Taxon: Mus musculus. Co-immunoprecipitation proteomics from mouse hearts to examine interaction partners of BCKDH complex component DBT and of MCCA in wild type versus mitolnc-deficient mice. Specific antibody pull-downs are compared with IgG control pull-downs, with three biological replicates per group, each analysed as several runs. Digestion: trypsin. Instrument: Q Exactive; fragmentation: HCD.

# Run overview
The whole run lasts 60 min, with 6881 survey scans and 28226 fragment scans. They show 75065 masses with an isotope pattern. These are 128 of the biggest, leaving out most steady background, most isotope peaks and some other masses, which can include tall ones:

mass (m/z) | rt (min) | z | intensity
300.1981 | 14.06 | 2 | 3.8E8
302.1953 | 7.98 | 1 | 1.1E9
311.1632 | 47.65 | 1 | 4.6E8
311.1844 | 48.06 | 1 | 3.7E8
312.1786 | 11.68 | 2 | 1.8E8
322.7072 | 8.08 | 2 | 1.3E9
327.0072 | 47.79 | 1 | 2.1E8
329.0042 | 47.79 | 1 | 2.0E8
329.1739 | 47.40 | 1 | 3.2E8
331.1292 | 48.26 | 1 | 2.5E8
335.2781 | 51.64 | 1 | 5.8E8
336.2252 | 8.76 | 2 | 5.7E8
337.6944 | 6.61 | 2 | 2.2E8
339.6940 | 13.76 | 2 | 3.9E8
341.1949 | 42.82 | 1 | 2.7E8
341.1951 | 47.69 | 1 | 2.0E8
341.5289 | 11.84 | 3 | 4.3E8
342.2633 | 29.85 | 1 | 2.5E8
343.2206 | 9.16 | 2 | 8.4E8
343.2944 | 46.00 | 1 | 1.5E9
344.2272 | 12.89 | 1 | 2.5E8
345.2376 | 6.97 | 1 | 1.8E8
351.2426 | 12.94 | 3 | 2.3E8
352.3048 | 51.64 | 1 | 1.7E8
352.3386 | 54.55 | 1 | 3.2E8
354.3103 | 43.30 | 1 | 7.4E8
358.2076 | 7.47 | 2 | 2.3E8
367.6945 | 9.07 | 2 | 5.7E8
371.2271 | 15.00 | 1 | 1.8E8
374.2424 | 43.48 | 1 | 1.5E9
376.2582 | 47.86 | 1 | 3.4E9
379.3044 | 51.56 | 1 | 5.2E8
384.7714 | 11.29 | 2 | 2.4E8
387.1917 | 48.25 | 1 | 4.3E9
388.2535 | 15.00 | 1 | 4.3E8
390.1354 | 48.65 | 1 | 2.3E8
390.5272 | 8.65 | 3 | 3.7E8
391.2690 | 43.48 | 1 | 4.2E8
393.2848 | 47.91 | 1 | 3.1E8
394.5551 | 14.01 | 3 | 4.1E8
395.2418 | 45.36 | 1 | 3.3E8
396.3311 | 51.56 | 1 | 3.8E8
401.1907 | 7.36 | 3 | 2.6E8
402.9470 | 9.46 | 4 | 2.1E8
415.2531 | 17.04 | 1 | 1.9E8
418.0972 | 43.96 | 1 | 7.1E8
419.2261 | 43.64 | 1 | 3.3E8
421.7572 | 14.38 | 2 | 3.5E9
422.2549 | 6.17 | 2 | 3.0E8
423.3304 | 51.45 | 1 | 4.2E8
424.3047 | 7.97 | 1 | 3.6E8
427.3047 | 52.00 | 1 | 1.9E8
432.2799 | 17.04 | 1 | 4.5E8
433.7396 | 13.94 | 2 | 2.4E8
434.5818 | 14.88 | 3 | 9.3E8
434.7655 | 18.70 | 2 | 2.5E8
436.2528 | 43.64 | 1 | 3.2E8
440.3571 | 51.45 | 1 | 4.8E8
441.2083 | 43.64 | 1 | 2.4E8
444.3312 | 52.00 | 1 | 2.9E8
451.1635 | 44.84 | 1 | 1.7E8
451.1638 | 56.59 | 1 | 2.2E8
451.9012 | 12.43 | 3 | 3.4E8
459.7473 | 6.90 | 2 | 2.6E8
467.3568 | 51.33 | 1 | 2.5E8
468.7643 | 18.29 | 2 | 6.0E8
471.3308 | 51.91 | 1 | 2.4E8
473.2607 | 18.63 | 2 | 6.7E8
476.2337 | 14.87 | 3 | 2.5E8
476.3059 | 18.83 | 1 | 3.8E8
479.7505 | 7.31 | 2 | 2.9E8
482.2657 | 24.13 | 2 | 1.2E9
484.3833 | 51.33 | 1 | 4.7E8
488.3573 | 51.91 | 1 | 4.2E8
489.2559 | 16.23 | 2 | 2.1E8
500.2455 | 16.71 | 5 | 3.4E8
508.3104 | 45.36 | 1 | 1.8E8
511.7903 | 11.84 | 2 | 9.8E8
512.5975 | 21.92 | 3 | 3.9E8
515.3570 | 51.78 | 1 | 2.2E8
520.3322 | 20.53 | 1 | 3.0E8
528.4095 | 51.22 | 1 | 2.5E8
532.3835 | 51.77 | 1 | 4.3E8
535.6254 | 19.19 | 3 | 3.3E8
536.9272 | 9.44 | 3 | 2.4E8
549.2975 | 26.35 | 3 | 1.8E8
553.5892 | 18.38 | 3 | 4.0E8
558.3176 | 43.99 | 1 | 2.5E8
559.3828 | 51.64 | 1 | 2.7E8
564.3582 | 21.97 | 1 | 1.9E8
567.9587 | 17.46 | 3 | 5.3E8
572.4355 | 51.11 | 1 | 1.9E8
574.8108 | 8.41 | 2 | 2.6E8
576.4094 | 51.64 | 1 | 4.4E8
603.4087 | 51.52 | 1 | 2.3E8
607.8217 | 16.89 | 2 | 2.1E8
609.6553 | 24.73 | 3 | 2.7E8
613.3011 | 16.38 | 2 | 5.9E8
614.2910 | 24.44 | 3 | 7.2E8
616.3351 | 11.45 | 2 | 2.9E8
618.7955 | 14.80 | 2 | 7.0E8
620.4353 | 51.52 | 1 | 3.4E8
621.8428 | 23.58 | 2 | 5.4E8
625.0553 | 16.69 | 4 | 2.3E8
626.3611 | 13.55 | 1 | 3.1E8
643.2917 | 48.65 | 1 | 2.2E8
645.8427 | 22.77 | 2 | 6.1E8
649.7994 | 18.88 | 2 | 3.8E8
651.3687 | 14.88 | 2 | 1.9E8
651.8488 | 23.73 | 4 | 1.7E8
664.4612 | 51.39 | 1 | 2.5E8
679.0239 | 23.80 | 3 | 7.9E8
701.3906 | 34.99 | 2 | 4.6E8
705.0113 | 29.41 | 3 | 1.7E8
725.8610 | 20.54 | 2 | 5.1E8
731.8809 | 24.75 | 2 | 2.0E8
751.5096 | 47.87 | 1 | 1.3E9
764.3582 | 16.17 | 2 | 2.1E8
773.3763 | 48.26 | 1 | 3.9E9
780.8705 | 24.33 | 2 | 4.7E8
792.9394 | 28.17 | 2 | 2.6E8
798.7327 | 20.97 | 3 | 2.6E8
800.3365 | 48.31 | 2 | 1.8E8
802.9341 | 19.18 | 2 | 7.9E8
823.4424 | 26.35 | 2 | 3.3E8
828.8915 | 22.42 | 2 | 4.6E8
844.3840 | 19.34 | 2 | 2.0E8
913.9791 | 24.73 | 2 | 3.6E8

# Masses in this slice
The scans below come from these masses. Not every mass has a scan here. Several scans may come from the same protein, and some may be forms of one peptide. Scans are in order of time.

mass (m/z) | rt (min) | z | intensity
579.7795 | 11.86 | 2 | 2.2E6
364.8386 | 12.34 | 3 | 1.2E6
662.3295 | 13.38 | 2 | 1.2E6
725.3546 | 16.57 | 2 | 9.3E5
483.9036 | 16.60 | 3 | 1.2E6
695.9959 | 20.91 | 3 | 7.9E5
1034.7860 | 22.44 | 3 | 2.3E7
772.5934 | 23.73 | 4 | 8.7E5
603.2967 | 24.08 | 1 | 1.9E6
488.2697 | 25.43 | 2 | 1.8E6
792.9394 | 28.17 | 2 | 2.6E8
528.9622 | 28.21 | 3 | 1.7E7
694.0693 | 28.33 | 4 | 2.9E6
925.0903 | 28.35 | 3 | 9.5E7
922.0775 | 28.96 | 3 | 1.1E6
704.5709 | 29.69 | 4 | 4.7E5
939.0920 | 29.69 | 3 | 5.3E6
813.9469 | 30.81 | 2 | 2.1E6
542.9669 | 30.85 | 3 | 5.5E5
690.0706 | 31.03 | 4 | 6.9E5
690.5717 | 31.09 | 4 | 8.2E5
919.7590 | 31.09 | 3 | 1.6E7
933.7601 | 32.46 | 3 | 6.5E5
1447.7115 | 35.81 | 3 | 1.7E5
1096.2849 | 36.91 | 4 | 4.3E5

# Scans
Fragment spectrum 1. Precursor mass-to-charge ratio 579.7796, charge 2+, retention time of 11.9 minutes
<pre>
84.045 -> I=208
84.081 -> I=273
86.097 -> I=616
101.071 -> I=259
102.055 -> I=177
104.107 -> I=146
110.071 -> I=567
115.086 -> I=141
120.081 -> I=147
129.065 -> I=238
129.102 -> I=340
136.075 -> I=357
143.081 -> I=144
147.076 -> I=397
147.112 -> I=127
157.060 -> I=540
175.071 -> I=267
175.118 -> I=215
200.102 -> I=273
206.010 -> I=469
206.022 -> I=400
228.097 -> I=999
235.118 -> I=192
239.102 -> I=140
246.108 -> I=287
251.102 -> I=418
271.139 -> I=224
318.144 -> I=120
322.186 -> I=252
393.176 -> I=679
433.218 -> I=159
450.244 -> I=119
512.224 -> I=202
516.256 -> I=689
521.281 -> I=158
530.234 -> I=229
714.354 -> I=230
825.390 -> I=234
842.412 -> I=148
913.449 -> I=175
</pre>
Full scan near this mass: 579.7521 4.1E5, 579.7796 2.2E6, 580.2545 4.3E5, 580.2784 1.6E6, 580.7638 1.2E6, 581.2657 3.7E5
Suggested sequence: SSAAQAIHPGYG (secure)
Source protein: Methylcrotonoyl-CoA carboxylase subunit alpha, mitochondrial (Mccc1, Q99MR8)
Interpreted peaks:
- 228.097: b3-H2O
- 393.176: y4
- 86.097: immonium L/I
- 110.071: immonium H
- 157.060: b2-H2O
- 147.076: a2
- 136.075: immonium Y
- 246.108: b3
- 200.102: internal-AQ
- 175.071: b2
- 101.071: immonium Q
- 322.186: internal-AIH
- 825.390: y8-NH3
- 714.354: y7
- 530.234: y5
- 271.139: internal-AAQ
- 84.045: immonium Q-NH3
- 235.118: internal-HP
- 913.449: y9
- 842.412: y8
- 143.081: internal-AA
- 115.086: internal-AA-CO
- 239.102: y2
- 318.144: internal-PGY
- 450.244: internal-QAIH

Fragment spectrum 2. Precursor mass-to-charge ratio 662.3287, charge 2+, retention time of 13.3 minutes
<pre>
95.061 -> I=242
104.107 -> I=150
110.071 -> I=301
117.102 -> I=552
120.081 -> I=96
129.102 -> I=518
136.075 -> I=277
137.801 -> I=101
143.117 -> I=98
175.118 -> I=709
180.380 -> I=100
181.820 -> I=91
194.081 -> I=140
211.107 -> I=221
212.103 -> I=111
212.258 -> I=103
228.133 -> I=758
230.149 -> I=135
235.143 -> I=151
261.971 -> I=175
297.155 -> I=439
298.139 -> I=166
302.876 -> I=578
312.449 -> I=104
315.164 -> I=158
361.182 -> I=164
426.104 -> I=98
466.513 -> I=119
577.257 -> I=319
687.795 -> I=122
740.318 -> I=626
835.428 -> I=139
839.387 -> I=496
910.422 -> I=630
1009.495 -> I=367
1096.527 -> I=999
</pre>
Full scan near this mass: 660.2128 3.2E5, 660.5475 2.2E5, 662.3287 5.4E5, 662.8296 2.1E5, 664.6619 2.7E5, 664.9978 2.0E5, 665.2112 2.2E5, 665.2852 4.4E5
Suggested sequence: VQSVAVYSEADR (secure)
Source protein: Methylcrotonoyl-CoA carboxylase subunit alpha, mitochondrial (Mccc1, Q99MR8)
Interpreted peaks:
- 1096.527: y10
- 228.133: b2
- 175.118: y1
- 910.422: y8
- 740.318: y6
- 839.387: y7
- 297.155: b3-H2O
- 1009.495: y9
- 577.257: y5
- 136.075: immonium Y
- 211.107: b2-NH3
- 298.139: b3-NH3
- 361.182: y3
- 315.164: b3

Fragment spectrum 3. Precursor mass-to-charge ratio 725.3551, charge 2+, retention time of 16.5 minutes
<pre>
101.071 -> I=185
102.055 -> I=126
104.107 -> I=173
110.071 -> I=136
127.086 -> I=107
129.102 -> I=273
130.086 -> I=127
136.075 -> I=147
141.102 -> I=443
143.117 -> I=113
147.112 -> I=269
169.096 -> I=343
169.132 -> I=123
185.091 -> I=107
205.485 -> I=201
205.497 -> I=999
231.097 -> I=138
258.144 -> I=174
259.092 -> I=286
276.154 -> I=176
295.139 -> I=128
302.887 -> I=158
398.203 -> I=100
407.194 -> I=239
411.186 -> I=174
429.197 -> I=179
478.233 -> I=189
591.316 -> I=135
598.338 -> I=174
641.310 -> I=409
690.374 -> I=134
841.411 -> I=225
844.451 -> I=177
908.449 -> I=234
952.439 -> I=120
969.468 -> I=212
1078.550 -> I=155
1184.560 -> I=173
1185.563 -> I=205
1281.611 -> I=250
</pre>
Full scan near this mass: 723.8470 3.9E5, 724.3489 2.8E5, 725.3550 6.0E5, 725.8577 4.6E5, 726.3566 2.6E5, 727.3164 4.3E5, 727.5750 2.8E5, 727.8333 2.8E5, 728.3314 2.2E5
Suggested sequence: PAPSQQSYLAMEK (secure)
Source protein: Methylcrotonoyl-CoA carboxylase subunit alpha, mitochondrial (Mccc1, Q99MR8)
Interpreted peaks:
- 141.102: a2
- 641.310: y11(2+)
- 169.096: b2
- 129.102: y1-H2O
- 147.112: y1
- 1281.611: y11
- 407.194: y3
- 841.411: y7
- 969.468: y8
- 1185.563: y10 13C
- 478.233: y4
- 101.071: immonium Q
- 276.154: y2
- 258.144: y2-H2O
- 1184.560: y10
- 136.075: immonium Y
- 591.316: y5
- 130.086: y1-NH3
- 102.055: immonium E
- 952.439: y8-NH3
- 185.091: internal-PS

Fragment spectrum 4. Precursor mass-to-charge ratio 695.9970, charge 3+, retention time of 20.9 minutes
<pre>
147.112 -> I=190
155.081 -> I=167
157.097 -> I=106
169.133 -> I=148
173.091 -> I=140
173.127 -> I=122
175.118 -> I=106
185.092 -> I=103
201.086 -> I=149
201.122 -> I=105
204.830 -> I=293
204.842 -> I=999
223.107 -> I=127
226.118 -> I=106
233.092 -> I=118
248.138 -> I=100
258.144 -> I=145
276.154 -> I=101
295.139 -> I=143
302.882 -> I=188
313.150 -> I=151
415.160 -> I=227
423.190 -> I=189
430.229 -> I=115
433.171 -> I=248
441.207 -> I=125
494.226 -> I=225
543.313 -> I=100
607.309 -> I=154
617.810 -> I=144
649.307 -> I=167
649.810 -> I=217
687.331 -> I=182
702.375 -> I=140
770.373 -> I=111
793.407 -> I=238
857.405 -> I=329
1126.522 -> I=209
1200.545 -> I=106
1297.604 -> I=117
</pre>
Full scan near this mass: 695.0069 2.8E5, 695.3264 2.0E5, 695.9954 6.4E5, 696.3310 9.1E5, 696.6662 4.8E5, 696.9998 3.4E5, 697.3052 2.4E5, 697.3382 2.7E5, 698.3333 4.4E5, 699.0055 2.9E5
Suggested sequence: EAYSIGPAPSQQSYLAM(+15.99)EK (secure)
Source protein: Methylcrotonoyl-CoA carboxylase subunit alpha, mitochondrial (Mccc1, Q99MR8)
Interpreted peaks:
- 857.405: y7
- 433.171: b4-H2O
- 793.407: y7-CH4SO
- 494.226: y4
- 649.810: y11(2+) 13C
- 147.112: y1
- 423.190: y3
- 649.307: y11(2+)
- 607.309: y5
- 313.150: internal-PSQ
- 201.086: b2
- 258.144: y2-H2O
- 295.139: internal-PSQ-H2O
- 173.091: a2
- 441.207: internal-PSQQ
- 1297.604: y11
- 430.229: y4-CH4SO
- 770.373: y6
- 226.118: internal-GPA
- 1200.545: y10
- 276.154: y2
- 543.313: y5-CH4SO

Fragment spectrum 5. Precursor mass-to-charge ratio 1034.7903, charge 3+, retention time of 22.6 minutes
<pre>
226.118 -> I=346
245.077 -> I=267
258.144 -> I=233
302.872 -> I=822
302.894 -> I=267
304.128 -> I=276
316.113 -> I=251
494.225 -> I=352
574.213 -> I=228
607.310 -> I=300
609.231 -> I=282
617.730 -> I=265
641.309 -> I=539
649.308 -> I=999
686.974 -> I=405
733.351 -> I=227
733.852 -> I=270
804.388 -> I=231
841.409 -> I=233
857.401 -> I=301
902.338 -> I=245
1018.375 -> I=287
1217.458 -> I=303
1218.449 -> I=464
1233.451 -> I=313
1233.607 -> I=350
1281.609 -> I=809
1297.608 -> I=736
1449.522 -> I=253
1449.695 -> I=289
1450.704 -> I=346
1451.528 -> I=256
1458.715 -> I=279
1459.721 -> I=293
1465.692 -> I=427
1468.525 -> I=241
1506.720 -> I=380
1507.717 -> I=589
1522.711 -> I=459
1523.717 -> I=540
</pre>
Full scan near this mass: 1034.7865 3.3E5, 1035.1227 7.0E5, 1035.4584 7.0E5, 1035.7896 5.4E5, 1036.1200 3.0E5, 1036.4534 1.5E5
Relative to scan 4, this peptide measures about 1016.38 Da heavier. Recurring here: that scan's y4, y5, y7, y11 and y11(2+). Shifted by that mass: that scan's b2 to 1217.458 (b11 here).
Suggested sequence: NSMHVDM(+15.99)ADEAYSIGPAPSQQSYLAM(+15.99)EK (uncertain); or NSM(+15.99)HVDMADEAYSIGPAPSQQSYLAM(+15.99)EK (outside chance)
Too few site-determining ions to place the modification firmly.
Source protein: Methylcrotonoyl-CoA carboxylase subunit alpha, mitochondrial (Mccc1, Q99MR8)
Interpreted peaks under the best match:
- 649.308: y11(2+)
- 1297.608: y11
- 1523.717: y14 13C
- 1522.711: y14
- 1465.692: y13
- 494.225: y4
- 1233.607: y11-CH4SO
- 226.118: internal-GPA
- 1217.458: b11
- 857.401: y7
- 607.310: y5
- 1459.721: y14-CH4SO 13C
- 609.231: b11(2+)
- 1458.715: y14-CH4SO
- 733.852: y13(2+) 13C
- 1449.522: b13-H2O
- 316.113: internal-ADE
- 902.338: b8
- 258.144: y2-H2O
- 733.351: y13(2+)

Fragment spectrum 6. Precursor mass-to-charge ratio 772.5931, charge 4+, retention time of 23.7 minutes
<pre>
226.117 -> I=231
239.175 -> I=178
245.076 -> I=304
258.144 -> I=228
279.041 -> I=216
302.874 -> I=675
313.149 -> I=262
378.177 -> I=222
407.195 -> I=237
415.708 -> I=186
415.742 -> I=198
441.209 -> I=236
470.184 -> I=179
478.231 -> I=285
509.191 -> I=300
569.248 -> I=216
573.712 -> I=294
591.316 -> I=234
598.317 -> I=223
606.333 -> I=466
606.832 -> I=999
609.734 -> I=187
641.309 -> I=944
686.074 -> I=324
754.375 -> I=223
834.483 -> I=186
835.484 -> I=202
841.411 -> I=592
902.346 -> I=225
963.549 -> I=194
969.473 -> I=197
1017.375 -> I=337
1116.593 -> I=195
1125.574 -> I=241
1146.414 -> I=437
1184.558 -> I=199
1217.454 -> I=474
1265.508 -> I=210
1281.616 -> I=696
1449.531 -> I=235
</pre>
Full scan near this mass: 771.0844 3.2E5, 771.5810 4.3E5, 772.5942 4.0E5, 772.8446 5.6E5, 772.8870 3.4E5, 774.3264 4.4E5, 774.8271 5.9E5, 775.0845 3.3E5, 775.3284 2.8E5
Suggested sequence: NSMHVDM(+15.99)ADEAYSIGPAPSQQSYLAMEK as its M+1 isotope (secure)
Source protein: Methylcrotonoyl-CoA carboxylase subunit alpha, mitochondrial (Mccc1, Q99MR8)
Interpreted peaks:
- 641.309: y11(2+)
- 1281.616: y11
- 841.411: y7
- 1217.454: b11
- 1146.414: b10
- 1017.375: b9
- 245.076: internal-DE
- 509.191: b9(2+)
- 573.712: b10(2+)
- 478.231: y4
- 313.149: internal-PSQ
- 407.195: y3
- 441.209: internal-PSQQ
- 1449.531: b13-H2O
- 591.316: y5
- 226.117: internal-GPA
- 258.144: y2-H2O
- 902.346: b8
- 754.375: y6
- 569.248: b5
- 1184.558: y10
- 969.473: y8
- 470.184: b4

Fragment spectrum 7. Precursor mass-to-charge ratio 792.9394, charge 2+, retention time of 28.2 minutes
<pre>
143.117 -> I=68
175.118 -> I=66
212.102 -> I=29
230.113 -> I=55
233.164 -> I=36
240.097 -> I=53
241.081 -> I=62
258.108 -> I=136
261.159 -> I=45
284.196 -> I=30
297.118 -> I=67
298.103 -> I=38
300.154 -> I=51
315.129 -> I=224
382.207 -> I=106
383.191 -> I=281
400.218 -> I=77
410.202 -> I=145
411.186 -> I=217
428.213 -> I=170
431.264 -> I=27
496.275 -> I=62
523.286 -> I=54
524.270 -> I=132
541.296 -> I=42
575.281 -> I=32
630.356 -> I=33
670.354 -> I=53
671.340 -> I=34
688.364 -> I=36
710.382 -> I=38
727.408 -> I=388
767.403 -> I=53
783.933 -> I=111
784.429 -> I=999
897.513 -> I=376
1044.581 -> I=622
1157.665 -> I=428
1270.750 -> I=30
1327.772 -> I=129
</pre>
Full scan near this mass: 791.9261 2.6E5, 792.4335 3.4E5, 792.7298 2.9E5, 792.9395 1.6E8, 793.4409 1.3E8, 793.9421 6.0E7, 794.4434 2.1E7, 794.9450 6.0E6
Suggested sequence: QEGIIFIGPPSSAIR (secure)
Source protein: Methylcrotonoyl-CoA carboxylase subunit alpha, mitochondrial (Mccc1, Q99MR8)
Interpreted peaks:
- 784.429: y8
- 1044.581: y10
- 1157.665: y11
- 727.408: y7
- 897.513: y9
- 315.129: b3
- 411.186: b4-NH3
- 428.213: b4
- 410.202: b4-H2O
- 258.108: b2
- 524.270: b5-NH3
- 1327.772: y13
- 783.933: parent-H2O(2+)
- 400.218: a4
- 297.118: b3-H2O
- 175.118: y1
- 241.081: b2-NH3
- 230.113: a2
- 523.286: b5-H2O
- 767.403: y8-NH3
- 240.097: b2-H2O
- 670.354: b6-H2O
- 300.154: internal-EGI
- 261.159: internal-IF
- 541.296: b5
- 298.103: b3-NH3
- 710.382: y7-NH3
- 233.164: internal-IF-CO
- 688.364: b6
- 671.340: b6-NH3
- 630.356: y6
- 1270.750: y12
- 284.196: internal-GII
- 431.264: internal-GIIF

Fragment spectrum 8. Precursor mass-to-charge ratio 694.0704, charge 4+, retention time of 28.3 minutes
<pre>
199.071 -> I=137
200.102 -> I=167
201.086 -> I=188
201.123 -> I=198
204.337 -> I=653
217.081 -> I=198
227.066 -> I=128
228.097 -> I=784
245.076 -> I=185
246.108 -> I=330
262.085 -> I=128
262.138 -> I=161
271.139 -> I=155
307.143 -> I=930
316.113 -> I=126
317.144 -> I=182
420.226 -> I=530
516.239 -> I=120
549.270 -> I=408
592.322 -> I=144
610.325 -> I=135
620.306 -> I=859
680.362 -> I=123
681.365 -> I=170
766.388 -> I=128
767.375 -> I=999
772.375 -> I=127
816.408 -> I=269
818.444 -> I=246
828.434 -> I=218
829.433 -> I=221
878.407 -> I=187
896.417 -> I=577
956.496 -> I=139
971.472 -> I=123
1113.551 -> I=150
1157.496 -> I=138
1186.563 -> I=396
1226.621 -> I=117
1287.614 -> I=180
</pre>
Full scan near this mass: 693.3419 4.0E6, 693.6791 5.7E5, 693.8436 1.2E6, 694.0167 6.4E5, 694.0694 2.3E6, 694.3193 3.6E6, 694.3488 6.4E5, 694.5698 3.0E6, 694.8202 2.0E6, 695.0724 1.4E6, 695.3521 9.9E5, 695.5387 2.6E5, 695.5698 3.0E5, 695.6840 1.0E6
Suggested sequence: SSAAQAIHPGYGFLSENM(+15.99)EFAELC(+57.02)K (secure)
Source protein: Methylcrotonoyl-CoA carboxylase subunit alpha, mitochondrial (Mccc1, Q99MR8)
Interpreted peaks:
- 767.375: y6
- 307.143: y2
- 620.306: y5
- 228.097: b3-H2O
- 896.417: y7
- 420.226: y3
- 549.270: y4
- 246.108: b3
- 217.081: internal-SE
- 201.123: internal-LS
- 201.086: internal-AE
- 878.407: y7-H2O
- 317.144: b4
- 1287.614: b13
- 200.102: internal-AQ
- 271.139: internal-AAQ
- 1157.496: y9
- 199.071: internal-SE-H2O
- 262.085: internal-NM(+15.99)
- 766.388: b8
- 516.239: b6

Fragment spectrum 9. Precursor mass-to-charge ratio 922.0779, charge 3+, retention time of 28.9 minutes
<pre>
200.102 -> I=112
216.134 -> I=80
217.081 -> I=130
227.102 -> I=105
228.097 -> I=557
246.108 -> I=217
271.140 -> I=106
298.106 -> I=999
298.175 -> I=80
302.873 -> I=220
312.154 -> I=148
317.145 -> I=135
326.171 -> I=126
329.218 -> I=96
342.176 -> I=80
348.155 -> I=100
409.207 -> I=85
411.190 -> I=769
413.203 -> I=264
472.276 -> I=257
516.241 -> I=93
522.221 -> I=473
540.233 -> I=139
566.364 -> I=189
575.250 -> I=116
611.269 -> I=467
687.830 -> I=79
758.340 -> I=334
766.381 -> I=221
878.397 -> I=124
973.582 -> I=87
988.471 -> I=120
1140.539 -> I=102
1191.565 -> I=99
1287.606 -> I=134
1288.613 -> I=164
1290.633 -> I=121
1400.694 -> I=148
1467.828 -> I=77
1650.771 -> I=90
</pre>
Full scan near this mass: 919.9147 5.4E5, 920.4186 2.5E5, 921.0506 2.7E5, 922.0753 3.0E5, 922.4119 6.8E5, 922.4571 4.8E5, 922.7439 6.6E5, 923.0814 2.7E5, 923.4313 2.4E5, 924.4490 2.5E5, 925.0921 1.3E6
Compared with scan 8, the neutral mass is about 9.04 Da lighter. Shared peaks include scan 8's b3, b4, b6, b8 and b13. Moved by the same mass: scan 8's y2 to 298.106, y3 to 411.190, y4 to 540.233, y5 to 611.269, y6 to 758.340.
Suggested sequence: SSAAQAIHPGYGFLSENM(+15.99)EFAELC(+47.98)K (probable)
Source protein: Methylcrotonoyl-CoA carboxylase subunit alpha, mitochondrial (Mccc1, Q99MR8)
Interpreted peaks:
- 298.106: y2
- 411.190: y3
- 228.097: b3-H2O
- 522.221: y4-H2O
- 611.269: y5
- 758.340: y6
- 766.381: b8
- 246.108: b3
- 1288.613: b13 13C
- 1400.694: b14
- 540.233: y4
- 317.145: b4
- 1287.606: b13
- 217.081: internal-SE
- 200.102: internal-AQ
- 271.140: internal-AAQ
- 1140.539: b12
- 348.155: internal-EFA
- 516.241: b6
- 342.176: internal-AAQA

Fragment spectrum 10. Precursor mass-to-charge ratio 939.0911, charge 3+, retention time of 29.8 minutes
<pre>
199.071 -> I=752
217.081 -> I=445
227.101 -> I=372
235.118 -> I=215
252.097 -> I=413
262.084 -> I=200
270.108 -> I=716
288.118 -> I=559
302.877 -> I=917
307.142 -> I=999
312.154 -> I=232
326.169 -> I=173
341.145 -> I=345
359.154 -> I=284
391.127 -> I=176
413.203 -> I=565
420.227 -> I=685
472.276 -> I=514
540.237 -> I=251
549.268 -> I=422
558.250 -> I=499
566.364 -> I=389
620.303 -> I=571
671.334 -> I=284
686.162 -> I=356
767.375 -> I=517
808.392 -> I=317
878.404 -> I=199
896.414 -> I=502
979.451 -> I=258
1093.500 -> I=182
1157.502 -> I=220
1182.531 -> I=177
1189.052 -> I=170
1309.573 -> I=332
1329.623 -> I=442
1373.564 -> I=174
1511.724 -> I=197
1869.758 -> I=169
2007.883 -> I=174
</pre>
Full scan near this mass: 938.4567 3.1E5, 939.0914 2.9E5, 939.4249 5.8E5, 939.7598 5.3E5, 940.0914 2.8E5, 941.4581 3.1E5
Against scan 8, the neutral mass is about 42.00 Da heavier. Shared peaks include scan 8's y2, y3, y4, y5, y6, y7 and y9. Shifted by that mass: that scan's b6 to 558.250, b8 to 808.392, b13 to 1329.623.
Suggested sequence: (+42.01)-SSAAQAIHPGYGFLSENM(+15.99)EFAELC(+57.02)K (probable)
Source protein: Methylcrotonoyl-CoA carboxylase subunit alpha, mitochondrial (Mccc1, Q99MR8)
Interpreted peaks:
- 307.142: y2
- 199.071: b2-H2O
- 270.108: b3-H2O
- 420.227: y3
- 620.303: y5
- 288.118: b3
- 767.375: y6
- 896.414: y7
- 558.250: b6
- 217.081: b2
- 1329.623: b13
- 549.268: y4
- 341.145: b4-H2O
- 1309.573: y11-CH4SO
- 808.392: b8
- 359.154: b4
- 671.334: b7
- 979.451: y8-CH4SO
- 540.237: b6-H2O
- 1157.502: y9
- 235.118: internal-HP
- 262.084: internal-NM(+15.99)
- 878.404: y7-H2O
- 1511.724: b15-H2O
- 1093.500: y9-CH4SO
- 391.127: internal-ENM(+15.99)
- 2007.883: y17
- 1373.564: y11

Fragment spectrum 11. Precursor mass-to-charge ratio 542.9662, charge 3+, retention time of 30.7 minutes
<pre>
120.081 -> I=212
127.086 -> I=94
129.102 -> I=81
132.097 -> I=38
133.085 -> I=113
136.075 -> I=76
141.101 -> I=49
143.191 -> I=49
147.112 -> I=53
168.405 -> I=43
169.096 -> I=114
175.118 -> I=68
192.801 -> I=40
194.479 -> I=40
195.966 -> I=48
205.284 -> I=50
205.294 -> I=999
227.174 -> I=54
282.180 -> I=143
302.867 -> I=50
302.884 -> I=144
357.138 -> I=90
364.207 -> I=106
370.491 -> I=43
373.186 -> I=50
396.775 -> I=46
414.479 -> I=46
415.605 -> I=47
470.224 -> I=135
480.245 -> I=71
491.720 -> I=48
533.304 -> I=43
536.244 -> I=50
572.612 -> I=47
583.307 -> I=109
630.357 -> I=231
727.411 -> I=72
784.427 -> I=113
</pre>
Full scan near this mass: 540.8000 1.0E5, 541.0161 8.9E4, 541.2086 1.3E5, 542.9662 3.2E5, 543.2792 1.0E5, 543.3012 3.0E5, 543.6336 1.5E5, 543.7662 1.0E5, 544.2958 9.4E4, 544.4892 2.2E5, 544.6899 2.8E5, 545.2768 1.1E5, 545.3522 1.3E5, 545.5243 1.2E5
Compared with scan 7, this peptide measures about 42.01 Da heavier. The peaks in common include that scan's y1, y6, y7 and y8. Moved by the same mass: scan 7's b3 to 357.138, b4 to 470.224, b5 to 583.307.
Suggested sequence: (+42.01)-QEGIIFIGPPSSAIR (probable)
Source protein: Methylcrotonoyl-CoA carboxylase subunit alpha, mitochondrial (Mccc1, Q99MR8)
Interpreted peaks:
- 630.357: y6
- 120.081: immonium F
- 470.224: b4
- 784.427: y8
- 583.307: b5
- 364.207: y7(2+)
- 357.138: b3
- 727.411: y7
- 175.118: y1
- 533.304: y5

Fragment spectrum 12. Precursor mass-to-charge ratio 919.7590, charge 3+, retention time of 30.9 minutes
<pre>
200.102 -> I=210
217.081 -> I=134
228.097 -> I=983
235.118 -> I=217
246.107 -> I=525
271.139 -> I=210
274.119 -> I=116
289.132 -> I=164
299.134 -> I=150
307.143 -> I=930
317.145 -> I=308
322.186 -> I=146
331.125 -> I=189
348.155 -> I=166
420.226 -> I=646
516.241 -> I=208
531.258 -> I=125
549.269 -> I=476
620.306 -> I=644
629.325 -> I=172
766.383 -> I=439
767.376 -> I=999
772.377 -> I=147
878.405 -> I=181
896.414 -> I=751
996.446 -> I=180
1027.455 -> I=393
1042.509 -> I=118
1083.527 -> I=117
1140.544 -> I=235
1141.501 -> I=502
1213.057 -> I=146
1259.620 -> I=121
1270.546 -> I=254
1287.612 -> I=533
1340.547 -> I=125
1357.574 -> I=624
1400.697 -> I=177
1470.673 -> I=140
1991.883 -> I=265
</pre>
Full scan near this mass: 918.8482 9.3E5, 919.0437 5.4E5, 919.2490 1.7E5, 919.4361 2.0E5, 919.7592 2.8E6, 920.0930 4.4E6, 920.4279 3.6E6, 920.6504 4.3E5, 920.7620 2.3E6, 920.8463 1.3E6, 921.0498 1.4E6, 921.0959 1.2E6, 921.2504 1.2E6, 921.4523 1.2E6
Compared with scan 8, the neutral mass is about 16.00 Da lighter. Shared peaks include that scan's b8, b13, y2, y3, y4, y5, y6 and y7. Shifted by that mass: that scan's y9 to 1141.501.
Suggested sequence: SSAAQAIHPGYGFLSENMEFAELC(+57.02)K (secure)
Source protein: Methylcrotonoyl-CoA carboxylase subunit alpha, mitochondrial (Mccc1, Q99MR8)
Interpreted peaks:
- 767.376: y6
- 228.097: b3-H2O
- 307.143: y2
- 896.414: y7
- 420.226: y3
- 620.306: y5
- 1357.574: y11
- 1287.612: b13
- 246.107: b3
- 1141.501: y9
- 549.269: y4
- 766.383: b8
- 1027.455: y8
- 317.145: b4
- 1991.883: y17
- 1270.546: y10
- 1140.544: b12
- 235.118: internal-HP
- 271.139: internal-AAQ
- 200.102: internal-AQ
- 516.241: b6
- 331.125: internal-SEN
- 878.405: y7-H2O
- 996.446: y17(2+)
- 1400.697: b14
- 629.325: b7
- 348.155: internal-EFA
- 289.132: y2-H2O
- 299.134: b4-H2O
- 322.186: internal-AIH
- 217.081: internal-SE
- 531.258: y4-H2O
- 1340.547: y11-NH3
- 1259.620: a13
- 1083.527: b11
- 274.119: internal-LC(+57.02)

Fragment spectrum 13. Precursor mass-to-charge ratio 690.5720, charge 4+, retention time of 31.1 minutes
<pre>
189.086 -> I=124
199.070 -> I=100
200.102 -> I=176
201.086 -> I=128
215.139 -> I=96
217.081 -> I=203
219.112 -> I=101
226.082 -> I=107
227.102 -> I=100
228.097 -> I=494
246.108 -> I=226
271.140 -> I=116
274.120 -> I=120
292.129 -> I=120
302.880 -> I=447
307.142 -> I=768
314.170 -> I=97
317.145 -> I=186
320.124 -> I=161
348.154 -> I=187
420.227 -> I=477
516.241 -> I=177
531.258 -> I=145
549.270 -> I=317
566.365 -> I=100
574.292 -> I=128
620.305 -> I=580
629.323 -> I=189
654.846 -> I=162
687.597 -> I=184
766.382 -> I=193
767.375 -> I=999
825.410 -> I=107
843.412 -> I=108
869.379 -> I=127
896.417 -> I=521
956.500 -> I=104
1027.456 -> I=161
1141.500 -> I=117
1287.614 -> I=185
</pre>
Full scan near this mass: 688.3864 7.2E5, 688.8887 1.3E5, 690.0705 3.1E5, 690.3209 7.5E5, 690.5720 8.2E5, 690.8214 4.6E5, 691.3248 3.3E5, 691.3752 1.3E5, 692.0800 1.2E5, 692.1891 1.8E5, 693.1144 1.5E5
Suggested sequence: SSAAQAIHPGYGFLSENMEFAELC(+57.02)K as its M+2 isotope (secure)
Source protein: Methylcrotonoyl-CoA carboxylase subunit alpha, mitochondrial (Mccc1, Q99MR8)
Interpreted peaks:
- 767.375: y6
- 307.142: y2
- 620.305: y5
- 896.417: y7
- 228.097: b3-H2O
- 420.227: y3
- 549.270: y4
- 246.108: b3
- 217.081: internal-SE
- 766.382: b8
- 629.323: b7
- 348.154: internal-EFA
- 317.145: b4
- 1287.614: b13
- 516.241: b6
- 200.102: internal-AQ
- 1027.456: y8
- 531.258: y4-H2O
- 201.086: internal-AE
- 189.086: internal-SE-CO
- 274.120: internal-LC(+57.02)
- 1141.500: y9
- 271.140: internal-AAQ
- 219.112: internal-FA
- 199.070: internal-SE-H2O
- 314.170: internal-AEL

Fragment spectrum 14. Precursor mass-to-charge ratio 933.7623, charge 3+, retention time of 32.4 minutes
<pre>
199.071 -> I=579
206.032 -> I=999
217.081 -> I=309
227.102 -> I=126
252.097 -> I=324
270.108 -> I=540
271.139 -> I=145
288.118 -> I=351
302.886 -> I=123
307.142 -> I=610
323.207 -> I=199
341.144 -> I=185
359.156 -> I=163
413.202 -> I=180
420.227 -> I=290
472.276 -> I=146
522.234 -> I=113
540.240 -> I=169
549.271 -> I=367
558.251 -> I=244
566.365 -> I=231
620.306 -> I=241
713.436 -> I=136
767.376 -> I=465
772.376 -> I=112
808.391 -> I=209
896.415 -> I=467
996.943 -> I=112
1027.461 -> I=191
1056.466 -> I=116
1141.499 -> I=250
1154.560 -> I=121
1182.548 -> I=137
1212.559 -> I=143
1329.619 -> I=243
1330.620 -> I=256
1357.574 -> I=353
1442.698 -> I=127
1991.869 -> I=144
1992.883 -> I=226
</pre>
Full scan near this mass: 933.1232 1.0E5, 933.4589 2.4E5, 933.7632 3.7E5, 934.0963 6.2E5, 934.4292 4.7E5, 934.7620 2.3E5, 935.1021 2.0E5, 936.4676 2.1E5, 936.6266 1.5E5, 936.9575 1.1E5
Relative to scan 10, the neutral mass is about 15.99 Da lighter. Recurring here: that scan's b8, b13, y2, y3, y4, y5, y6 and y7. Shifted by that mass: scan 10's y9 to 1141.499, y11 to 1357.574, y17 to 1991.869.
Suggested sequence: (+42.01)-SSAAQAIHPGYGFLSENMEFAELC(+57.02)K (probable)
Source protein: Methylcrotonoyl-CoA carboxylase subunit alpha, mitochondrial (Mccc1, Q99MR8)
Interpreted peaks:
- 307.142: y2
- 199.071: b2-H2O
- 270.108: b3-H2O
- 896.415: y7
- 767.376: y6
- 549.271: y4
- 1357.574: y11
- 288.118: b3
- 217.081: b2
- 420.227: y3
- 1330.620: b13 13C
- 1141.499: y9
- 558.251: b6
- 1329.619: b13
- 620.306: y5
- 1992.883: y17 13C
- 808.391: b8
- 1027.461: y8
- 341.144: b4-H2O
- 540.240: b6-H2O
- 359.156: b4
- 271.139: internal-AAQ
- 1991.869: y17
- 1212.559: y21-NH3(2+)
- 1182.548: b12
- 1442.698: b14
- 1154.560: a12
- 1056.466: y18-NH3(2+)
- 522.234: internal-PGYGF

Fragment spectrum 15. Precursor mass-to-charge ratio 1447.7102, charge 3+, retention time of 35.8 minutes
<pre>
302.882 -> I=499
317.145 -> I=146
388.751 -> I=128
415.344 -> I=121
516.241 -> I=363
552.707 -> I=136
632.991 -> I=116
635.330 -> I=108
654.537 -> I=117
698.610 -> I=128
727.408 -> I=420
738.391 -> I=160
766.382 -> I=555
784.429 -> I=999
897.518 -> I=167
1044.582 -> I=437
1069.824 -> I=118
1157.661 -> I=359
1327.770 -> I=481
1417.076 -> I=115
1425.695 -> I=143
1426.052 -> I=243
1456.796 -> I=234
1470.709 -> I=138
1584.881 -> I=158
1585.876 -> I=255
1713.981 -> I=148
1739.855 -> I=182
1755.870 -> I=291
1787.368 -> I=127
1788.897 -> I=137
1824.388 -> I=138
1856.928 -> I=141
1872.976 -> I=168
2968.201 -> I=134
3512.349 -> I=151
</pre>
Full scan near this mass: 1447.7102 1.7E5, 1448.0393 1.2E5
Suggested sequence: SSAAQAIHPGYGFLSENM(+15.99)EFAELC(+57.02)KQEGIIFIGPPSSAIR as its M+2 isotope (favoured); or SSAAQAIHP(+15.99)GYGFLSENMEFAELC(+57.02)KQEGIIFIGPPSSAIR as its M+2 isotope (outside chance)
Too few site-determining ions to place the modification firmly.
Source protein: Methylcrotonoyl-CoA carboxylase subunit alpha, mitochondrial (Mccc1, Q99MR8)
Interpreted peaks under the best match:
- 784.429: y8
- 766.382: b8
- 1327.770: y13
- 1044.582: y10
- 727.408: y7
- 516.241: b6
- 1157.661: y11
- 1585.876: y15 13C
- 897.518: y9
- 738.391: a8
- 1584.881: y15
- 317.145: b4
- 1470.709: b15-NH3
- 1787.368: y32(2+)

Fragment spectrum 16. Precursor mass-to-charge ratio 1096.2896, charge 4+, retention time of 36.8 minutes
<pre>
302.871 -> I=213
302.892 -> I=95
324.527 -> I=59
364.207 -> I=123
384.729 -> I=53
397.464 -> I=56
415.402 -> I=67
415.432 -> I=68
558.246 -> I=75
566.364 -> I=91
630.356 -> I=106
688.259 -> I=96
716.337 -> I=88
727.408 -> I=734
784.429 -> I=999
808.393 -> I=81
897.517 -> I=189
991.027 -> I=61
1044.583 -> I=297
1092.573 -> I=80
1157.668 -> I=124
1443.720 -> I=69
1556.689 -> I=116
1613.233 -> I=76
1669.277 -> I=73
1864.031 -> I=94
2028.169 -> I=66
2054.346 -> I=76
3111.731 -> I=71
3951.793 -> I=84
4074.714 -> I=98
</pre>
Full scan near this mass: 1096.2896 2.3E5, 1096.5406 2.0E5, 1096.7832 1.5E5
Suggested sequence: unknown

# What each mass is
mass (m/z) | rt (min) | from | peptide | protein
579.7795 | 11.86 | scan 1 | SSAAQAIHPGYG | Mccc1
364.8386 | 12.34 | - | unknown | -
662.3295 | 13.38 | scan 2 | VQSVAVYSEADR | Mccc1
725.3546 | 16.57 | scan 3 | PAPSQQSYLAMEK | Mccc1
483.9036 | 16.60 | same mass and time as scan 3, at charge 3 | PAPSQQSYLAMEK | Mccc1
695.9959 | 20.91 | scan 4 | EAYSIGPAPSQQSYLAM(+15.99)EK | Mccc1
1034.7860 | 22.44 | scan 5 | NSMHVDM(+15.99)ADEAYSIGPAPSQQSYLAM(+15.99)EK (site uncertain) | Mccc1
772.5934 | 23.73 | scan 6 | NSMHVDM(+15.99)ADEAYSIGPAPSQQSYLAMEK as its M+1 isotope | Mccc1
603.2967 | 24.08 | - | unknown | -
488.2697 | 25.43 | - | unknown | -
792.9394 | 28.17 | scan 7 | QEGIIFIGPPSSAIR | Mccc1
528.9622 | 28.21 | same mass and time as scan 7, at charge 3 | QEGIIFIGPPSSAIR | Mccc1
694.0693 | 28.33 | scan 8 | SSAAQAIHPGYGFLSENM(+15.99)EFAELC(+57.02)K | Mccc1
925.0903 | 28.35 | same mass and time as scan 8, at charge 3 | SSAAQAIHPGYGFLSENM(+15.99)EFAELC(+57.02)K | Mccc1
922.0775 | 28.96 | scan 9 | SSAAQAIHPGYGFLSENM(+15.99)EFAELC(+47.98)K | Mccc1
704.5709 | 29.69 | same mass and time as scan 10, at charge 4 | (+42.01)-SSAAQAIHPGYGFLSENM(+15.99)EFAELC(+57.02)K | Mccc1
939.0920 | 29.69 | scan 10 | (+42.01)-SSAAQAIHPGYGFLSENM(+15.99)EFAELC(+57.02)K | Mccc1
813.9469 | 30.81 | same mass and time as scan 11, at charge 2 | (+42.01)-QEGIIFIGPPSSAIR | Mccc1
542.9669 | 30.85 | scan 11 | (+42.01)-QEGIIFIGPPSSAIR | Mccc1
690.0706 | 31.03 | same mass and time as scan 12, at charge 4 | SSAAQAIHPGYGFLSENMEFAELC(+57.02)K | Mccc1
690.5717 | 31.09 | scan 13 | SSAAQAIHPGYGFLSENMEFAELC(+57.02)K as its M+2 isotope | Mccc1
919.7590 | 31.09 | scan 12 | SSAAQAIHPGYGFLSENMEFAELC(+57.02)K | Mccc1
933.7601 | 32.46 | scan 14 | (+42.01)-SSAAQAIHPGYGFLSENMEFAELC(+57.02)K | Mccc1
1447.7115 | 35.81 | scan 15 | SSAAQAIHPGYGFLSENM(+15.99)EFAELC(+57.02)KQEGIIFIGPPSSAIR as its M+2 isotope (site uncertain) | Mccc1
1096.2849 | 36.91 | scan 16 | unknown | -

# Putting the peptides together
- Scans 1, 2, 3, 4, 5, 6, 7, 8, 9, 10, 11, 12, 13, 14 and 15: 8 peptides of Methylcrotonoyl-CoA carboxylase subunit alpha, mitochondrial (Mccc1, Q99MR8). These scans cover residues 69-108 and 115-154 of its 717 residues.